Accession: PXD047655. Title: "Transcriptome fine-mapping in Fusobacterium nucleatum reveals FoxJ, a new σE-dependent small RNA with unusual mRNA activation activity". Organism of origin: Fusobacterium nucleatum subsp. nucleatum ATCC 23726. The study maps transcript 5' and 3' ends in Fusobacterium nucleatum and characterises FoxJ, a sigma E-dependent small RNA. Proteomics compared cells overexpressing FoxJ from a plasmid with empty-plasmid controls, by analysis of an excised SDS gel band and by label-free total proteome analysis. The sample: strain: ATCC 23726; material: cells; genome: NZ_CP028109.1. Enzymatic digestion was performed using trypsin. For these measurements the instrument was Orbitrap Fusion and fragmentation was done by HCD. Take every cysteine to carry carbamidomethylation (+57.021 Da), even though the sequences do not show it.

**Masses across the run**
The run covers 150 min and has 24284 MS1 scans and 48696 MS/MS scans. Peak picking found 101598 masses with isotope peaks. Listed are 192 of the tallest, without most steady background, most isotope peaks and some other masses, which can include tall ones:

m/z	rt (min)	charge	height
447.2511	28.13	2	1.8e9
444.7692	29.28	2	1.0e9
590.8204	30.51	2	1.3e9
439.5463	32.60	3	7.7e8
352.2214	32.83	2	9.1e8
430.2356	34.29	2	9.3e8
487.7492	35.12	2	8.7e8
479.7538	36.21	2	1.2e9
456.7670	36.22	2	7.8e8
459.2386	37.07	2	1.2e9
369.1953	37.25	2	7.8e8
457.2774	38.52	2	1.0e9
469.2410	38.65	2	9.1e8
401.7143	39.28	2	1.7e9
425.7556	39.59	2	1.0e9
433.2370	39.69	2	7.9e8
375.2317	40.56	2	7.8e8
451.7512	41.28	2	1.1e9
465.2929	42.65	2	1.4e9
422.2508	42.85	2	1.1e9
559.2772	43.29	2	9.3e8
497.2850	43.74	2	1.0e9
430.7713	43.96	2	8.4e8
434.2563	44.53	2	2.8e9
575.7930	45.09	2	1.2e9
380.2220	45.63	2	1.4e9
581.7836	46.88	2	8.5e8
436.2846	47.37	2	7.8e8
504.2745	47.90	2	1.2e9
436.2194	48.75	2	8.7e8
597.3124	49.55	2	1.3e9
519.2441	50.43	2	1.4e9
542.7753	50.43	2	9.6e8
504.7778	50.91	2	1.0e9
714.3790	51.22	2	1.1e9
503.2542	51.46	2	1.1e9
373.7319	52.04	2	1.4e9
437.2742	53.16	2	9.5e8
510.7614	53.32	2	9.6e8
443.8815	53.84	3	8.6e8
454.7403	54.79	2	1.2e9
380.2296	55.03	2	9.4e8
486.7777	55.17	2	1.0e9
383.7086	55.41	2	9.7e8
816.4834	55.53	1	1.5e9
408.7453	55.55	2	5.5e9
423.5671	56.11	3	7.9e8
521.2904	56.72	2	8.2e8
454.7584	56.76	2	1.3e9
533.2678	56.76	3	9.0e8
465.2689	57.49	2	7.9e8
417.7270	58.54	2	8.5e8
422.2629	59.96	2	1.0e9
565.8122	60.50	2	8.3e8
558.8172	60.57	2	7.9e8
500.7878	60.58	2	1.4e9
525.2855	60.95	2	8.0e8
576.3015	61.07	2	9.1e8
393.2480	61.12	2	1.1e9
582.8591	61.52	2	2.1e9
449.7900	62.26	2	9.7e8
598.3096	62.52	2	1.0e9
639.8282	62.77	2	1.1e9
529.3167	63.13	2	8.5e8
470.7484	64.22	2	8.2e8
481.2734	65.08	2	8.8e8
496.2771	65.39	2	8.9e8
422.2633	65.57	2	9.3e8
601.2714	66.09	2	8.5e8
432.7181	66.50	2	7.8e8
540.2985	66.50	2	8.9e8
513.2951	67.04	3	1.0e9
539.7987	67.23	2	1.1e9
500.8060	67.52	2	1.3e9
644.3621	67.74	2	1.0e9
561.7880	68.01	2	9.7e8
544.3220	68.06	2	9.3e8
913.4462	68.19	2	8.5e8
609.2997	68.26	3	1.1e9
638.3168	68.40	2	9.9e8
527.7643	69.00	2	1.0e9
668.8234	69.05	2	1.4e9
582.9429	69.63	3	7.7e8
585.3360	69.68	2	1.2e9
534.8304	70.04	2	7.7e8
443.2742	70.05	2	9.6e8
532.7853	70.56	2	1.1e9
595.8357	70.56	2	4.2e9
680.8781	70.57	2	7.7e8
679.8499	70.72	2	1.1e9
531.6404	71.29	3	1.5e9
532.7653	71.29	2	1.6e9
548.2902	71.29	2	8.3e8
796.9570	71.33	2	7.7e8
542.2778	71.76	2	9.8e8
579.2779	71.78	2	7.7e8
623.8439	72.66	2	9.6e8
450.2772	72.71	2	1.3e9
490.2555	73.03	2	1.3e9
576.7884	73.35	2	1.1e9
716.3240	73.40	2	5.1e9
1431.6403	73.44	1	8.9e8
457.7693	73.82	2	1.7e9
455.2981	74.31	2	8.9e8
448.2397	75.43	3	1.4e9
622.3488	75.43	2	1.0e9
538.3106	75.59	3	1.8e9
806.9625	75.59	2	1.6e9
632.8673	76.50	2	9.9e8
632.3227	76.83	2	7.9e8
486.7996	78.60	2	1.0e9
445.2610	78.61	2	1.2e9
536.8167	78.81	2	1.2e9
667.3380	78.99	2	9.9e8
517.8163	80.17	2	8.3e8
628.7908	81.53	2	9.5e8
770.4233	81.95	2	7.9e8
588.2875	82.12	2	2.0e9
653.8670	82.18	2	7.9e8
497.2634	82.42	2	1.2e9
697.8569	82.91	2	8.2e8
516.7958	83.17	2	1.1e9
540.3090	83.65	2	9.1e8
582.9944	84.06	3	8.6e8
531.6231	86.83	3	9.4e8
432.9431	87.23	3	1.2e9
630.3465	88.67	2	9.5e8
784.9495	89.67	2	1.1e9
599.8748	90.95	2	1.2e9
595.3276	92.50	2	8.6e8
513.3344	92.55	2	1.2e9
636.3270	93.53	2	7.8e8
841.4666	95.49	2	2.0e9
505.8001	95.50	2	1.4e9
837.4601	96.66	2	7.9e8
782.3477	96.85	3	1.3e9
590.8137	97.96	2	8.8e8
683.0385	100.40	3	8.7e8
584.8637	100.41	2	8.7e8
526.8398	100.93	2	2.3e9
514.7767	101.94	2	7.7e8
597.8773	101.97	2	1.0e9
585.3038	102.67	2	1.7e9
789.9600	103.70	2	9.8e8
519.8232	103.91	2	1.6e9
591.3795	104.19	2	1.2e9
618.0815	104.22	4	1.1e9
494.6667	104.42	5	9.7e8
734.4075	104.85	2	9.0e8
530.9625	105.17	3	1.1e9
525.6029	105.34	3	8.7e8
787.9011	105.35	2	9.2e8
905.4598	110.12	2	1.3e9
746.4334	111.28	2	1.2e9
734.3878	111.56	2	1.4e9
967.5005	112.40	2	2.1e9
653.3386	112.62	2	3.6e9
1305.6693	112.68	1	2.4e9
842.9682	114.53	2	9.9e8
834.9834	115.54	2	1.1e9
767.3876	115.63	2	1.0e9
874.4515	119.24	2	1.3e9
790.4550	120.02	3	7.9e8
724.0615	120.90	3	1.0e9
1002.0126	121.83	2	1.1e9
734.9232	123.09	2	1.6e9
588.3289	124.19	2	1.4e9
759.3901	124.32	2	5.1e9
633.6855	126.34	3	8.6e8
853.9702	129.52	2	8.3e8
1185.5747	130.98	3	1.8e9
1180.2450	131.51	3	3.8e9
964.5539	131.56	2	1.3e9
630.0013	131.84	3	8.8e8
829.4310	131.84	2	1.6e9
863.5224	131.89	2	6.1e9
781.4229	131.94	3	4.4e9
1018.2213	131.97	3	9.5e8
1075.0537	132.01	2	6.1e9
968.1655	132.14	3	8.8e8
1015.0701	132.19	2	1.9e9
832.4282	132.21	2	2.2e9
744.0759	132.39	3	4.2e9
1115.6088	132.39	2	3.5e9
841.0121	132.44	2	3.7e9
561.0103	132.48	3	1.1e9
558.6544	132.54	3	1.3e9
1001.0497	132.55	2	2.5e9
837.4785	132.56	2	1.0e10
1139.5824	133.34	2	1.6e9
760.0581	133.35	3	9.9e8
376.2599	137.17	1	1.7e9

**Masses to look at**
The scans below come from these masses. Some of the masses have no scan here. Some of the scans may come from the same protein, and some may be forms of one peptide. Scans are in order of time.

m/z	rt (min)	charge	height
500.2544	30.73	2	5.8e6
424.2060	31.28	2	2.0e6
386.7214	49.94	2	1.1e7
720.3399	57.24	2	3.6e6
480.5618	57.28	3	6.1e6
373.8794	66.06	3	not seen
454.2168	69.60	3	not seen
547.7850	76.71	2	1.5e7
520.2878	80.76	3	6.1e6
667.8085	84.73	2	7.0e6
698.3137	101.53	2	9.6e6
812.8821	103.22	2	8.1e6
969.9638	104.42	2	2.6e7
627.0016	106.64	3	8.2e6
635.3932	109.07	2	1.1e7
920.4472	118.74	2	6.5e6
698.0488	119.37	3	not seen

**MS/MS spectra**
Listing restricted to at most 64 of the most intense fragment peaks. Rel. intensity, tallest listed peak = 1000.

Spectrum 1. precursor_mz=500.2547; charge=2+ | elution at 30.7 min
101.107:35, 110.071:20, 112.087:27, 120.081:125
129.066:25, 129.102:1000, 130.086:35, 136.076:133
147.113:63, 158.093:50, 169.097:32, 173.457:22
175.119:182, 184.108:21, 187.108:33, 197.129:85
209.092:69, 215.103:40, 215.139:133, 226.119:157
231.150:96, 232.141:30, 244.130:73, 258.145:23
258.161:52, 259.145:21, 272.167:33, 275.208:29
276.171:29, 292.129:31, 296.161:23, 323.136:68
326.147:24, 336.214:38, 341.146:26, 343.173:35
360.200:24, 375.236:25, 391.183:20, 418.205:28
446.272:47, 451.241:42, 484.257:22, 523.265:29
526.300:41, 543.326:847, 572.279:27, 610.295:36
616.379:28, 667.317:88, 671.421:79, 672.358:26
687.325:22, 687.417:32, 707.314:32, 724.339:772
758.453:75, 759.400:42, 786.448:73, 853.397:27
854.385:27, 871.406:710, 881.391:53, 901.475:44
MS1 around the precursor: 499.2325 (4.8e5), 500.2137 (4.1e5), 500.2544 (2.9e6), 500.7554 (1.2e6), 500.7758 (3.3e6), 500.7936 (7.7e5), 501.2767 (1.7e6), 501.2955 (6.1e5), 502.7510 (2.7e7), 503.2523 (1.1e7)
Potential peptides:
1) KFGGSYQGR (99%)
Fragment matches: 101.107 = a1; 112.087 = immonium R-NH3; 120.081 = immonium F; 136.076 = immonium Y; 158.093 = y1-NH3; 175.119 = y1; 232.141 = y2; 258.161 = b2-H2O; 259.145 = b2-NH3; 276.171 = b2; 343.173 = y3-NH3; 360.200 = y3; 523.265 = y4; 610.295 = y5; 667.317 = y6; 707.314 = y7-NH3; 724.339 = y7; 853.397 = y8-H2O; 854.385 = y8-NH3; 871.406 = y8

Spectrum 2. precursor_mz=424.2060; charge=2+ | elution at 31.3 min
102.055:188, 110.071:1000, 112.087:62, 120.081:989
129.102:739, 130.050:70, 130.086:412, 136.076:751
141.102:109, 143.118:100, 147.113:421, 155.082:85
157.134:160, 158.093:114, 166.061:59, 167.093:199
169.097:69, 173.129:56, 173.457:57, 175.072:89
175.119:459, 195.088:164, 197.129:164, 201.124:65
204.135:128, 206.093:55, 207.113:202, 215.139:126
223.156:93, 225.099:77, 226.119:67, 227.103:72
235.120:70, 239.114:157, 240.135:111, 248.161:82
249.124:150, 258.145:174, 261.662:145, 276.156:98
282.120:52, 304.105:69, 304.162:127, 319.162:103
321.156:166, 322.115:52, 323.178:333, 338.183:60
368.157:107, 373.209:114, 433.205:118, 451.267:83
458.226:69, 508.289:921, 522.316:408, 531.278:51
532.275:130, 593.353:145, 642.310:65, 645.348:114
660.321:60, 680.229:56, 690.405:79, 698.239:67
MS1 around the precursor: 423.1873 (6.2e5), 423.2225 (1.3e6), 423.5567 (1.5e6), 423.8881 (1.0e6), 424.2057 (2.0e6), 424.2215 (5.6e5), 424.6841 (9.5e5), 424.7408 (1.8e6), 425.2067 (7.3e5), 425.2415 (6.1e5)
Potential peptides:
1) DSHGLYR (90%)
Fragment matches: 110.071 = immonium H; 112.087 = immonium R-NH3; 136.076 = immonium Y; 158.093 = y1-NH3; 175.072 = a2; 175.119 = y1; 282.120 = internal SHG; 321.156 = y2-NH3; 322.115 = b3-H2O; 323.178 = y5²⁺; 338.183 = y2; 451.267 = y3; 508.289 = y4; 645.348 = y5

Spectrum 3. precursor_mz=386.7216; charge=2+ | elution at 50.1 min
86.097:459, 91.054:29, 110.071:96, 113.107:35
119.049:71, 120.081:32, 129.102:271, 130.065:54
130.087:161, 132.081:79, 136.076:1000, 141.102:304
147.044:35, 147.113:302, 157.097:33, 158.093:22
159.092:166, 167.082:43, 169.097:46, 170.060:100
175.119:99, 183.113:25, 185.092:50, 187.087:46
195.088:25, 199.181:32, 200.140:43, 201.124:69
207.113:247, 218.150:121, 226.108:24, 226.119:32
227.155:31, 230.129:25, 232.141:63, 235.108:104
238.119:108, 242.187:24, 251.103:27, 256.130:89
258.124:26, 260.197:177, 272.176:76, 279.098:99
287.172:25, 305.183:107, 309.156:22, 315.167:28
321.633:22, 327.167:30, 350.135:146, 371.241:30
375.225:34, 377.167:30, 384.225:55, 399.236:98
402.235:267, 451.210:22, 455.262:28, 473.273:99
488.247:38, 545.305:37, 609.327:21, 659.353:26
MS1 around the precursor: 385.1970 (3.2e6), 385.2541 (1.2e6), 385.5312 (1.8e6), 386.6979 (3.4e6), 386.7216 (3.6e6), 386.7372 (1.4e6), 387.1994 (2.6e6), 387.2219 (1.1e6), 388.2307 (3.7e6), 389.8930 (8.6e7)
Potential peptides:
1) IWAPSAK (99%)
Fragment matches: 86.097 = immonium L/I; 129.102 = y1-H2O; 130.087 = y1-NH3; 147.113 = y1; 159.092 = immonium W; 200.140 = y2-H2O; 201.124 = y2-NH3; 218.150 = y2; 238.119 = internal APS-H2O; 256.130 = internal APS; 272.176 = a2; 287.172 = y3-H2O; 305.183 = y3; 327.167 = internal APSA; 384.225 = y4-H2O; 402.235 = y4; 455.262 = y5-H2O; 473.273 = y5; 659.353 = y6

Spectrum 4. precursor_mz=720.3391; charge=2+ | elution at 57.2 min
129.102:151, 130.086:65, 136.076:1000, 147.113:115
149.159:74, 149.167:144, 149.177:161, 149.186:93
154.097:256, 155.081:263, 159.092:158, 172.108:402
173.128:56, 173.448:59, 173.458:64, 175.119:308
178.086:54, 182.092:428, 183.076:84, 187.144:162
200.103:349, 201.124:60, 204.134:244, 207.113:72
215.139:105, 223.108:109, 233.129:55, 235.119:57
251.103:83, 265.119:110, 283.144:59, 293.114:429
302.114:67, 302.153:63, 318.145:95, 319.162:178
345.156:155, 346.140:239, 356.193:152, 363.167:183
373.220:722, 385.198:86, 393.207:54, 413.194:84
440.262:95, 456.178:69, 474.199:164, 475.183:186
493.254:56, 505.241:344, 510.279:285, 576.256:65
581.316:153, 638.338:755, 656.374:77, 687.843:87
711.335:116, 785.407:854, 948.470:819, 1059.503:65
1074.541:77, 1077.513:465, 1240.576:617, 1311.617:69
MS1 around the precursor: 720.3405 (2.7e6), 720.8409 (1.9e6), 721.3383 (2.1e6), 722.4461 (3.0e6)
Potential peptides:
1) QAYEYFGAHPTR (99%)
Fragment matches: 136.076 = immonium Y; 172.108 = a2; 175.119 = y1; 182.092 = b2-H2O; 183.076 = b2-NH3; 200.103 = b2; 235.119 = internal HP; 265.119 = internal YE-CO; 293.114 = internal YE; 345.156 = b3-H2O; 346.140 = b3-NH3; 356.193 = y3-NH3; 363.167 = b3; 373.220 = y3; 393.207 = y7²⁺; 413.194 = internal FGAH; 456.178 = internal YEY; 474.199 = b4-H2O; 475.183 = b4-NH3; 493.254 = y4-NH3; 510.279 = y4; 581.316 = y5; 638.338 = y6; 711.335 = precursor-H2O²⁺; 785.407 = y7; 948.470 = y8; 1059.503 = y9-H2O; 1077.513 = y9; 1240.576 = y10; 1311.617 = y11

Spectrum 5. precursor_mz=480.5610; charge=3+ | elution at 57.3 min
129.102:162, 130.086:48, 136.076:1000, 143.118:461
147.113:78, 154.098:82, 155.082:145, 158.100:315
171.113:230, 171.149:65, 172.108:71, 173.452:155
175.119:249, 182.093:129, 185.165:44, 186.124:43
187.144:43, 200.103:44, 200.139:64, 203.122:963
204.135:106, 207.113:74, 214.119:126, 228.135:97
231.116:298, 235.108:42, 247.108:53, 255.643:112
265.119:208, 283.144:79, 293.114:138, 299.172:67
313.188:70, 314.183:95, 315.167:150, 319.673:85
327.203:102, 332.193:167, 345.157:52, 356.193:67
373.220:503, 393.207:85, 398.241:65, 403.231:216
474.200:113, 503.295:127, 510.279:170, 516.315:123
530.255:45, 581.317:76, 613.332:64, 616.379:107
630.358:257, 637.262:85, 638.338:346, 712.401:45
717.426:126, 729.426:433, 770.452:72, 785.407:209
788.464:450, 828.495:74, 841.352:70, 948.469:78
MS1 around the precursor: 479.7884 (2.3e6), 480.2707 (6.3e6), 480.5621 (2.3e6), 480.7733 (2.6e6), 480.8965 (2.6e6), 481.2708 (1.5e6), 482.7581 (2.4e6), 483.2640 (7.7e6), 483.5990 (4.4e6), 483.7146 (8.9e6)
Same neutral mass as scan 4, at another charge and at about the same time. Recurring here: that scan's y1, y3, y4, y5, y6, y7, y7²⁺ and y8.
Potential peptides:
1) QAYEYFGAHPTR (99%)
Fragment matches: 136.076 = immonium Y; 172.108 = a2; 175.119 = y1; 182.093 = b2-H2O; 200.103 = b2; 255.643 = y4²⁺; 319.673 = y6²⁺; 345.157 = b3-H2O; 356.193 = y3-NH3; 373.220 = y3; 393.207 = y7²⁺; 474.200 = b4-H2O; 510.279 = y4; 530.255 = y9-H2O²⁺; 581.317 = y5; 637.262 = b5-H2O; 638.338 = y6; 785.407 = y7; 841.352 = b7-H2O; 948.469 = y8
Probable second peptide in the scan: AVATLNTLR (2+), giving 171.113 = b2; 503.295 = y4; 616.379 = y5; 717.426 = y6; 788.464 = y7

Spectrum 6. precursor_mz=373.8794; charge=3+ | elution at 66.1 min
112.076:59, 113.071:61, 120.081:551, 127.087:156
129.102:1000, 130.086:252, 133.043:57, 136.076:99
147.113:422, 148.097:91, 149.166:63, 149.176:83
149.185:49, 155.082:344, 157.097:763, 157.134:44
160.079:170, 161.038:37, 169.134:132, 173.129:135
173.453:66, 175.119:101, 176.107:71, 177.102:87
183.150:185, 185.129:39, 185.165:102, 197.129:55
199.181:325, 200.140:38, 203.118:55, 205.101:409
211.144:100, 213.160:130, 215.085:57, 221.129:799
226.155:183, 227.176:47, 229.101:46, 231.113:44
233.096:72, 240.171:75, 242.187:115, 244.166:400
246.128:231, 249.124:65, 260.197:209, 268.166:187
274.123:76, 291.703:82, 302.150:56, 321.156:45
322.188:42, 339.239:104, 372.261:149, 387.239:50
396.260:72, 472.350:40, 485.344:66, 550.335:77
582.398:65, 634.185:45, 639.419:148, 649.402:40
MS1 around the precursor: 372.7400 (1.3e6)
Potential peptides:
1) TMTFGPLKPK (99%)
Fragment matches: 120.081 = immonium F; 129.102 = y1-H2O; 130.086 = y1-NH3; 147.113 = y1; 205.101 = a2; 215.085 = b2-H2O; 226.155 = y2-H2O; 233.096 = b2; 244.166 = y2; 268.166 = internal GPL; 291.703 = y5²⁺; 302.150 = internal FGP; 339.239 = internal PLK; 372.261 = y3; 396.260 = internal GPLK; 485.344 = y4; 582.398 = y5; 639.419 = y6

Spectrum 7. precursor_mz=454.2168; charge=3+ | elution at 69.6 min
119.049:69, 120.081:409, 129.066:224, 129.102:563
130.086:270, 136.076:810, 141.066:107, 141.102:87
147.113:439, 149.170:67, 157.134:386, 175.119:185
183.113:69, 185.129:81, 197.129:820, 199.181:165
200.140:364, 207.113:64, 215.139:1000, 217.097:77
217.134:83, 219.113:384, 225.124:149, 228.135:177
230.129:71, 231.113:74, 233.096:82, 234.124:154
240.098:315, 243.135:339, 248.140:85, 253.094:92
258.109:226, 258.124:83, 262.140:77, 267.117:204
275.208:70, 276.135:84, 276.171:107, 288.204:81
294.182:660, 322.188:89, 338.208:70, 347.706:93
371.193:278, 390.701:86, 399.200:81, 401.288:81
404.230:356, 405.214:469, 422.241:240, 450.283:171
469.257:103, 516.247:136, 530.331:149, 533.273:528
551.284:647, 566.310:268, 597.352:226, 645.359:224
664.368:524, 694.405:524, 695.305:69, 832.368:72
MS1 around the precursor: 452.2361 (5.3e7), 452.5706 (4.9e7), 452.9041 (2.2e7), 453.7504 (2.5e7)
Potential peptides:
1) YMEQDPFFRK (99%)
Fragment matches: 120.081 = immonium F; 129.102 = y1-H2O; 130.086 = y1-NH3; 136.076 = immonium Y; 147.113 = y1; 217.134 = y3-NH3²⁺; 267.117 = a2; 347.706 = y5²⁺; 450.283 = y3; 597.352 = y4; 694.405 = y5

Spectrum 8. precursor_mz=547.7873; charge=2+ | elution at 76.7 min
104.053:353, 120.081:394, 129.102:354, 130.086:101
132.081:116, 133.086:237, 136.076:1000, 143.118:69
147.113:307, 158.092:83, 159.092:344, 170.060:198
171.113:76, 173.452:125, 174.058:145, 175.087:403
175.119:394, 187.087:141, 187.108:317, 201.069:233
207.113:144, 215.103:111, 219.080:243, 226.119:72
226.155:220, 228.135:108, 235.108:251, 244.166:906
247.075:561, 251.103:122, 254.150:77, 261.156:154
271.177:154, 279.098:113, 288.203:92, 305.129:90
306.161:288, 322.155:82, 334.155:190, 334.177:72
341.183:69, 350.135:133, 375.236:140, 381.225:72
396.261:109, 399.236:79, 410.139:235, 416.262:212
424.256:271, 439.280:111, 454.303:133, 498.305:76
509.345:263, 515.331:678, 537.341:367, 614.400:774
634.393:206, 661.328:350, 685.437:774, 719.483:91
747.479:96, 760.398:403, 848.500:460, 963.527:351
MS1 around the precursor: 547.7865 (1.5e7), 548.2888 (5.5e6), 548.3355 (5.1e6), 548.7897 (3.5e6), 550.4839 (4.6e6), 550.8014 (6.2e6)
Potential peptides:
1) MDYAVVQLR (99%)
Fragment matches: 104.053 = immonium M; 136.076 = immonium Y; 143.118 = internal AV-CO; 158.092 = y1-NH3; 171.113 = internal AV; 175.119 = y1; 207.113 = internal YA-CO; 219.080 = a2; 228.135 = internal VQ; 235.108 = internal YA; 247.075 = b2; 251.103 = internal DY-CO; 271.177 = y2-NH3; 279.098 = internal DY; 288.203 = y2; 334.177 = internal YAV; 350.135 = internal DYA; 399.236 = y3-NH3; 410.139 = b3; 416.262 = y3; 498.305 = y4-NH3; 515.331 = y4; 614.400 = y5; 685.437 = y6; 848.500 = y7; 963.527 = y8

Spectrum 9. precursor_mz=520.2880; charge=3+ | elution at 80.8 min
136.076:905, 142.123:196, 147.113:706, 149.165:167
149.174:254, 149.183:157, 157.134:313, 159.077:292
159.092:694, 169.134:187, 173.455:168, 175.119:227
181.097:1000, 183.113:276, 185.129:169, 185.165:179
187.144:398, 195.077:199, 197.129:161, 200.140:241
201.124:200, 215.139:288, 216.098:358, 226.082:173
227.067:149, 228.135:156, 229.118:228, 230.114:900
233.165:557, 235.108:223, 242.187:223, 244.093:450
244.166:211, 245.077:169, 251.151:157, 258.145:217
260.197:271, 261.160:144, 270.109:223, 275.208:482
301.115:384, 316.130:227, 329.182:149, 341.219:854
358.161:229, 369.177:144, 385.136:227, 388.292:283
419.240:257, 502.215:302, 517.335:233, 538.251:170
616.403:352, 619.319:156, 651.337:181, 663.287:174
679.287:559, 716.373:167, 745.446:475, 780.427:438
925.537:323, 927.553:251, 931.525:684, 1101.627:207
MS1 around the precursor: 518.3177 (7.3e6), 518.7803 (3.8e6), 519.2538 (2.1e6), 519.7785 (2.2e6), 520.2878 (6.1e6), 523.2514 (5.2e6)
Potential peptides:
1) LTNEGIWEVEIKK (50%)
2) ITNEGIWEVEIKK (50%)
Leucine and isoleucine cannot be told apart here.
Fragment matches (best match): 147.113 = y1; 159.092 = immonium W; 187.144 = a2; 197.129 = b2-H2O; 215.139 = b2; 275.208 = y2; 301.115 = internal NEG; 329.182 = b3; 358.161 = internal EVE; 388.292 = y3; 517.335 = y4; 616.403 = y5; 745.446 = y6; 931.525 = y7; 1101.627 = y9

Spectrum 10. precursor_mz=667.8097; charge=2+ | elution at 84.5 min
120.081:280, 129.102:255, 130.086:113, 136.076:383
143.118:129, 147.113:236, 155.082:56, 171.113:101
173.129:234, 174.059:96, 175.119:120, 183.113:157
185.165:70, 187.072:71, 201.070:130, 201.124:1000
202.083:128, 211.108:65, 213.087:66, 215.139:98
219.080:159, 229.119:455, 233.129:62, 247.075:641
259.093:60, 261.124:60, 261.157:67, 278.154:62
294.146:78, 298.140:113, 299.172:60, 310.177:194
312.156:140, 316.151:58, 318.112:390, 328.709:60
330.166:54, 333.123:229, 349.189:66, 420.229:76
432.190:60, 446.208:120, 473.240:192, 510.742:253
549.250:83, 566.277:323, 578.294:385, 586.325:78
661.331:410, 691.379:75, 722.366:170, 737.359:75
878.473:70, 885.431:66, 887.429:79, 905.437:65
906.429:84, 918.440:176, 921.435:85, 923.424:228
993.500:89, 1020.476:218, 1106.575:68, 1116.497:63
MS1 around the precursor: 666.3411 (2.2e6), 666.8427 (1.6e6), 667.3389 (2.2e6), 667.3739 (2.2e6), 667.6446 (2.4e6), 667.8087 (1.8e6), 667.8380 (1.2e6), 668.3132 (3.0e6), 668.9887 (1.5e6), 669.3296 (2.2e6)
Potential peptides:
1) MDAVSNMLYYK (99%)
Fragment matches: 129.102 = y1-H2O; 130.086 = y1-NH3; 136.076 = immonium Y; 147.113 = y1; 219.080 = a2; 247.075 = b2; 310.177 = y2; 318.112 = b3; 333.123 = internal SNM; 432.190 = internal VSNM; 446.208 = internal SNML; 473.240 = y3; 586.325 = y4; 918.440 = y7
Probable second peptide in the scan: LREFDPENDYGVPYMR (3+), giving 175.119 = y1; 566.277 = y4; 661.331 = b5; 722.366 = y6; 885.431 = y7; 887.429 = b7; 1116.497 = b9

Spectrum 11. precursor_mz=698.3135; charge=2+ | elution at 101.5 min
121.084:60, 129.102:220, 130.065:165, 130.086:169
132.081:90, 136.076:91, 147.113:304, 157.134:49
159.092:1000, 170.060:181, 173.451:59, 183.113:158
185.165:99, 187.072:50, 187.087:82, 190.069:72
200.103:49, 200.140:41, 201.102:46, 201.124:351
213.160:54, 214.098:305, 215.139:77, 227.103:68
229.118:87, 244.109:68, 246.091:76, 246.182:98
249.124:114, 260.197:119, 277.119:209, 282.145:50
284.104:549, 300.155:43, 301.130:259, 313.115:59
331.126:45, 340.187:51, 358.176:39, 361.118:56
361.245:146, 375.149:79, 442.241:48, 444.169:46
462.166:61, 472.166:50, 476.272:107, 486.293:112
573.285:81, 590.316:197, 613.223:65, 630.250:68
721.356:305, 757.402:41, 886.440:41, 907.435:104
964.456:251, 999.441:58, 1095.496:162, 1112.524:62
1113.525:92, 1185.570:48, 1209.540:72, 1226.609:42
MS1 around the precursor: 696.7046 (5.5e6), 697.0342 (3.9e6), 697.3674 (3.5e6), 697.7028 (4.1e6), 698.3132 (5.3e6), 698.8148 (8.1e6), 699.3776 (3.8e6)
Potential peptides:
1) WNMGWMNDTLK (99%)
Fragment matches: 129.102 = y1-H2O; 130.086 = y1-NH3; 147.113 = y1; 159.092 = immonium W; 215.139 = internal TL; 244.109 = internal GW; 246.091 = internal NM; 260.197 = y2; 284.104 = b2-NH3; 301.130 = b2; 313.115 = internal NDT-H2O; 331.126 = internal NDT; 361.118 = internal MND; 361.245 = y3; 375.149 = internal MGW; 462.166 = internal MNDT; 472.166 = b4-NH3; 476.272 = y4; 573.285 = y5-NH3; 590.316 = y5; 721.356 = y6; 907.435 = y7; 964.456 = y8; 1095.496 = y9; 1209.540 = y10
Probable second peptide in the scan: EGLAQVVLVGNQEAIMHSAK (3+), giving 187.072 = b2; 300.155 = b3; 442.241 = y4; 757.402 = y7; 1185.570 = y11

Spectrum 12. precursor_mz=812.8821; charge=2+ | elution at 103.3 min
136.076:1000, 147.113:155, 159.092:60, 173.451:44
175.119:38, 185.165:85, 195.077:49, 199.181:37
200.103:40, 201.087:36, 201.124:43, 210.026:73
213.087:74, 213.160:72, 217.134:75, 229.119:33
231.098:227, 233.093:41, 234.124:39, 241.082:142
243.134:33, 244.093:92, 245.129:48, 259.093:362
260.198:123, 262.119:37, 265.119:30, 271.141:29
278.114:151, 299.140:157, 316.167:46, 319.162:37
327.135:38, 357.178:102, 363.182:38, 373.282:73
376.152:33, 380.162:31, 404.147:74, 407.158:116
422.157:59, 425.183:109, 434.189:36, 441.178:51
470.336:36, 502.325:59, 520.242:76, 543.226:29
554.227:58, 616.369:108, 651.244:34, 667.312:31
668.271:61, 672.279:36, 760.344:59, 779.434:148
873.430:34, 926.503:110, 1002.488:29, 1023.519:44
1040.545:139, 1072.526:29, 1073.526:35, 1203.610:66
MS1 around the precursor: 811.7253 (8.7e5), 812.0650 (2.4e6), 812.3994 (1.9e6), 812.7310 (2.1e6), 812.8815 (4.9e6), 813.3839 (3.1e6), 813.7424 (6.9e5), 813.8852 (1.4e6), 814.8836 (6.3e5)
Potential peptides:
1) EEYYNFYNELIK (99%)
Fragment matches: 136.076 = immonium Y; 147.113 = y1; 231.098 = a2; 234.124 = internal NF-CO; 241.082 = b2-H2O; 243.134 = internal EL; 244.093 = internal NE; 259.093 = b2; 260.198 = y2; 262.119 = internal NF; 278.114 = internal YN; 299.140 = internal YY-CO; 327.135 = internal YY; 357.178 = internal NEL; 373.282 = y3; 404.147 = b3-H2O; 407.158 = internal YNE; 422.157 = b3; 425.183 = internal YNF; 441.178 = internal YYN; 502.325 = y4; 520.242 = internal YNEL; 554.227 = internal FYNE; 616.369 = y5; 779.434 = y6; 926.503 = y7; 1023.519 = y8-NH3; 1040.545 = y8; 1203.610 = y9

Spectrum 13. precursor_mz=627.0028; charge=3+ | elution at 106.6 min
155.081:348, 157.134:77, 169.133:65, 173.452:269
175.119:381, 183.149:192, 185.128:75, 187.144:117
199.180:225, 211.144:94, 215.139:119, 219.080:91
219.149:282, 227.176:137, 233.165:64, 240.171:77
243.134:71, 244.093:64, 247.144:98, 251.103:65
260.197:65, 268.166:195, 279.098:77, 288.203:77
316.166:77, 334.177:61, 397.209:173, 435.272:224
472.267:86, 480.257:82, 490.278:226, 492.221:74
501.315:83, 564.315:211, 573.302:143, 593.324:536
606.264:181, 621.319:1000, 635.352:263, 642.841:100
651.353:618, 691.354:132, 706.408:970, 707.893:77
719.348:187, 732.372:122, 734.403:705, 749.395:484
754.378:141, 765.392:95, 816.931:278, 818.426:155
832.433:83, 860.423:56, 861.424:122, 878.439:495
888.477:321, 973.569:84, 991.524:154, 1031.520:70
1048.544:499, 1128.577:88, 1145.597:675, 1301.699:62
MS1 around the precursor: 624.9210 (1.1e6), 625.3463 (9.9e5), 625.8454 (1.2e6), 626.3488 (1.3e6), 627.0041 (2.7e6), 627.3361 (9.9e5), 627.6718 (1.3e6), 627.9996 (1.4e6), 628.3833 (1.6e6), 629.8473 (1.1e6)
Potential peptides:
1) RVFSMIPGLENAEFIR (99%)
Fragment matches: 155.081 = internal PG; 175.119 = y1; 183.149 = internal IP-CO; 211.144 = internal IP; 215.139 = internal LE-CO; 219.080 = internal SM; 219.149 = internal VF-CO; 243.134 = internal LE; 244.093 = internal EN; 247.144 = internal VF; 268.166 = internal IPG; 288.203 = y2; 316.166 = internal VFS-H2O; 334.177 = internal VFS; 397.209 = internal PGLE; 435.272 = y3; 472.267 = b4-H2O; 490.278 = b4; 564.315 = y4; 573.302 = y10²⁺; 593.324 = a5; 621.319 = b5; 635.352 = y5; 706.408 = a6; 732.372 = y6-NH3; 734.403 = b6; 749.395 = y6; 860.423 = y7-H2O; 878.439 = y7; 888.477 = b8; 991.524 = y8; 1031.520 = y9-NH3; 1048.544 = y9; 1128.577 = y10-NH3; 1145.597 = y10

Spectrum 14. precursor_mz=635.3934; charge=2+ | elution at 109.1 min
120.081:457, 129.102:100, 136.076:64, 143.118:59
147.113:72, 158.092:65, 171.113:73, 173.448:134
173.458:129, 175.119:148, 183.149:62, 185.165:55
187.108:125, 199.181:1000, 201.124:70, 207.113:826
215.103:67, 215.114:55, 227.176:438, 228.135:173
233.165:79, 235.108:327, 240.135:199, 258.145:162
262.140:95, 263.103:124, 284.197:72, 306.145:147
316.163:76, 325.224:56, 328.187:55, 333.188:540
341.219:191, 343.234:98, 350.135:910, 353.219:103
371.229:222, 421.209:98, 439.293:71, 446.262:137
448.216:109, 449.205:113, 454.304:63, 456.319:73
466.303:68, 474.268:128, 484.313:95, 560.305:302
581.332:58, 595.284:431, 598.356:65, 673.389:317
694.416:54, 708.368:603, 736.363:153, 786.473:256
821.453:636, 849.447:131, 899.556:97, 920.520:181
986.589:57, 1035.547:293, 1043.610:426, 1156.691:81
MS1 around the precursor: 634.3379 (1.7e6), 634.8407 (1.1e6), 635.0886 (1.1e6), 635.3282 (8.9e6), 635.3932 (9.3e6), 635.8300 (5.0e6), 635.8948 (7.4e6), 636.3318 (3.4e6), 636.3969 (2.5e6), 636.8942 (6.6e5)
Potential peptides:
1) ILGSLLINIADK (99%)
Fragment matches: 129.102 = y1-H2O; 147.113 = y1; 199.181 = a2; 227.176 = b2; 240.135 = internal LGS-H2O; 258.145 = internal LGS; 262.140 = y2; 284.197 = b3; 341.219 = internal LIN; 343.234 = a4; 353.219 = b4-H2O; 371.229 = b4; 446.262 = y4; 454.304 = internal LLIN; 456.319 = a5; 466.303 = b5-H2O; 484.313 = b5; 560.305 = y5; 673.389 = y6; 786.473 = y7; 899.556 = y8; 986.589 = y9; 1043.610 = y10; 1156.691 = y11
Probable second peptide in the scan: SFDVLLFDTGR (2+), giving 175.119 = y1; 235.108 = b2; 333.188 = y3; 350.135 = b3; 448.216 = y4; 449.205 = b4; 595.284 = y5; 708.368 = y6; 821.453 = y7; 920.520 = y8; 1035.547 = y9

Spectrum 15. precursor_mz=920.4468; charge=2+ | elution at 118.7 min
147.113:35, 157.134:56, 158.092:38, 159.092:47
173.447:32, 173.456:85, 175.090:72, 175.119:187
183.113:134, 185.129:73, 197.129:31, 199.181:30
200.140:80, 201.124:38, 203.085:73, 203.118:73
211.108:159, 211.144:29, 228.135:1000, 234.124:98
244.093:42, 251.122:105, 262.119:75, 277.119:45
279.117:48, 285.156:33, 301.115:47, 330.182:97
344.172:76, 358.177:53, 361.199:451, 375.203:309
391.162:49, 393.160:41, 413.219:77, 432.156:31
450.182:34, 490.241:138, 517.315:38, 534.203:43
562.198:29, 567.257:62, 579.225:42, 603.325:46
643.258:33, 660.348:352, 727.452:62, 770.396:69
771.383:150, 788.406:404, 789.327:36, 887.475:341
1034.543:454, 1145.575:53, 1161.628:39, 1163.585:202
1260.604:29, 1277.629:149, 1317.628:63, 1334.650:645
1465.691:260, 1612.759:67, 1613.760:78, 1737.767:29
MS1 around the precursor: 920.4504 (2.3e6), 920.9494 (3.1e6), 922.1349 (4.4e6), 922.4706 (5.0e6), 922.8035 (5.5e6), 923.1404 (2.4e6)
Potential peptides:
1) LNFMGNEFVQGLEWR (99%)
Fragment matches: 158.092 = y1-NH3; 159.092 = immonium W; 175.119 = y1; 200.140 = a2; 211.108 = b2-NH3; 228.135 = b2; 234.124 = internal NF-CO; 244.093 = internal NE; 251.122 = internal FM-CO; 262.119 = internal NF; 277.119 = internal EF; 279.117 = internal FM; 285.156 = internal VQG; 301.115 = internal GNE; 344.172 = y2-NH3; 358.177 = b3-NH3; 361.199 = y2; 375.203 = b3; 391.162 = internal NEF; 393.160 = internal NFM; 432.156 = internal MGNE; 450.182 = internal NFMG; 490.241 = y3; 603.325 = y4; 660.348 = y5; 770.396 = y6-H2O; 771.383 = y6-NH3; 788.406 = y6; 789.327 = b7-NH3; 887.475 = y7; 1034.543 = y8; 1145.575 = y9-H2O; 1163.585 = y9; 1260.604 = y10-NH3; 1277.629 = y10; 1317.628 = y11-NH3; 1334.650 = y11; 1465.691 = y12; 1612.759 = y13; 1613.760 = y13+i

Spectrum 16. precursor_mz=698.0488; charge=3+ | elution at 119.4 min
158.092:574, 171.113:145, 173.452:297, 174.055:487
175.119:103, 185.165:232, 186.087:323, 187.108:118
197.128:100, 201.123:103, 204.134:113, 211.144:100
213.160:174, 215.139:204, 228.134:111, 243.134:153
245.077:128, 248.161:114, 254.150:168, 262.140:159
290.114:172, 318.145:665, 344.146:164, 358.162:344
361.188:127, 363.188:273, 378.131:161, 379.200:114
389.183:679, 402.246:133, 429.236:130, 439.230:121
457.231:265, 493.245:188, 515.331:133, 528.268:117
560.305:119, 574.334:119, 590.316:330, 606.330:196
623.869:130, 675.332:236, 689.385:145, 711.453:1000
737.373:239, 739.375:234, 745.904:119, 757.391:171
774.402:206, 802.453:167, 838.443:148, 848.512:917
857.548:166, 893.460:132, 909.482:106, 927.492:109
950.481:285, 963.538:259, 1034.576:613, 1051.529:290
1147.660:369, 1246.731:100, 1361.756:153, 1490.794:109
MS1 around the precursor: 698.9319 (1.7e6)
Potential peptides:
1) GLINPKTEKM[Oxidation]DYAVVQLR as its M+1 isotope (75%)
Fragment matches: 158.092 = y1-NH3; 171.113 = b2; 175.119 = y1; 515.331 = y4; 739.375 = b13²⁺; 838.443 = b15²⁺; 848.512 = y7; 893.460 = b16-H2O²⁺; 950.481 = b17-NH3²⁺; 963.538 = y8

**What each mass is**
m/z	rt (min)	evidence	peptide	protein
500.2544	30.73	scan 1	KFGGSYQGR	glgB
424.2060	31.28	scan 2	DSHGLYR	glgB
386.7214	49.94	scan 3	IWAPSAK	glgB
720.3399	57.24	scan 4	QAYEYFGAHPTR	glgB
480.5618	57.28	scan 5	QAYEYFGAHPTR	glgB
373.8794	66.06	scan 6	TMTFGPLKPK	trmFO
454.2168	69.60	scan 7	YMEQDPFFRK	glgB
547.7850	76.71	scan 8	MDYAVVQLR	trmFO
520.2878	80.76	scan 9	LTNEGIWEVEIKK (I or L uncertain)	glgB
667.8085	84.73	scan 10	MDAVSNMLYYK	glgB
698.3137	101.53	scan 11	WNMGWMNDTLK	glgB
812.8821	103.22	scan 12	EEYYNFYNELIK	trmFO
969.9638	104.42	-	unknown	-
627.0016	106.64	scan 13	RVFSMIPGLENAEFIR	trmFO
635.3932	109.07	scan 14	ILGSLLINIADK	a variant or close relative of trmFO
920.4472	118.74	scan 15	LNFMGNEFVQGLEWR	glgB
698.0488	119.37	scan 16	GLINPKTEKM[Oxidation]DYAVVQLR as its M+1 isotope (uncertain)	trmFO, if the peptide is right

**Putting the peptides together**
- Scans 1, 2, 3, 4, 5, 7, 9, 10, 11 and 15: 9 peptides of 1,4-alpha-glucan branching enzyme GlgB (glgB, Q8RF62). These scans cover residues 20-31, 38-44, 66-78, 242-248, 301-311, 366-386, 450-464 and 569-577 of its 611 residues.
- Scans 6, 8, 12, 13 and 14: 5 peptides of Methylenetetrahydrofolate--tRNA-(uracil-5-)-methyltransferase TrmFO (trmFO, Q8REM9) or of its close relatives. Scan 16 may belong here too.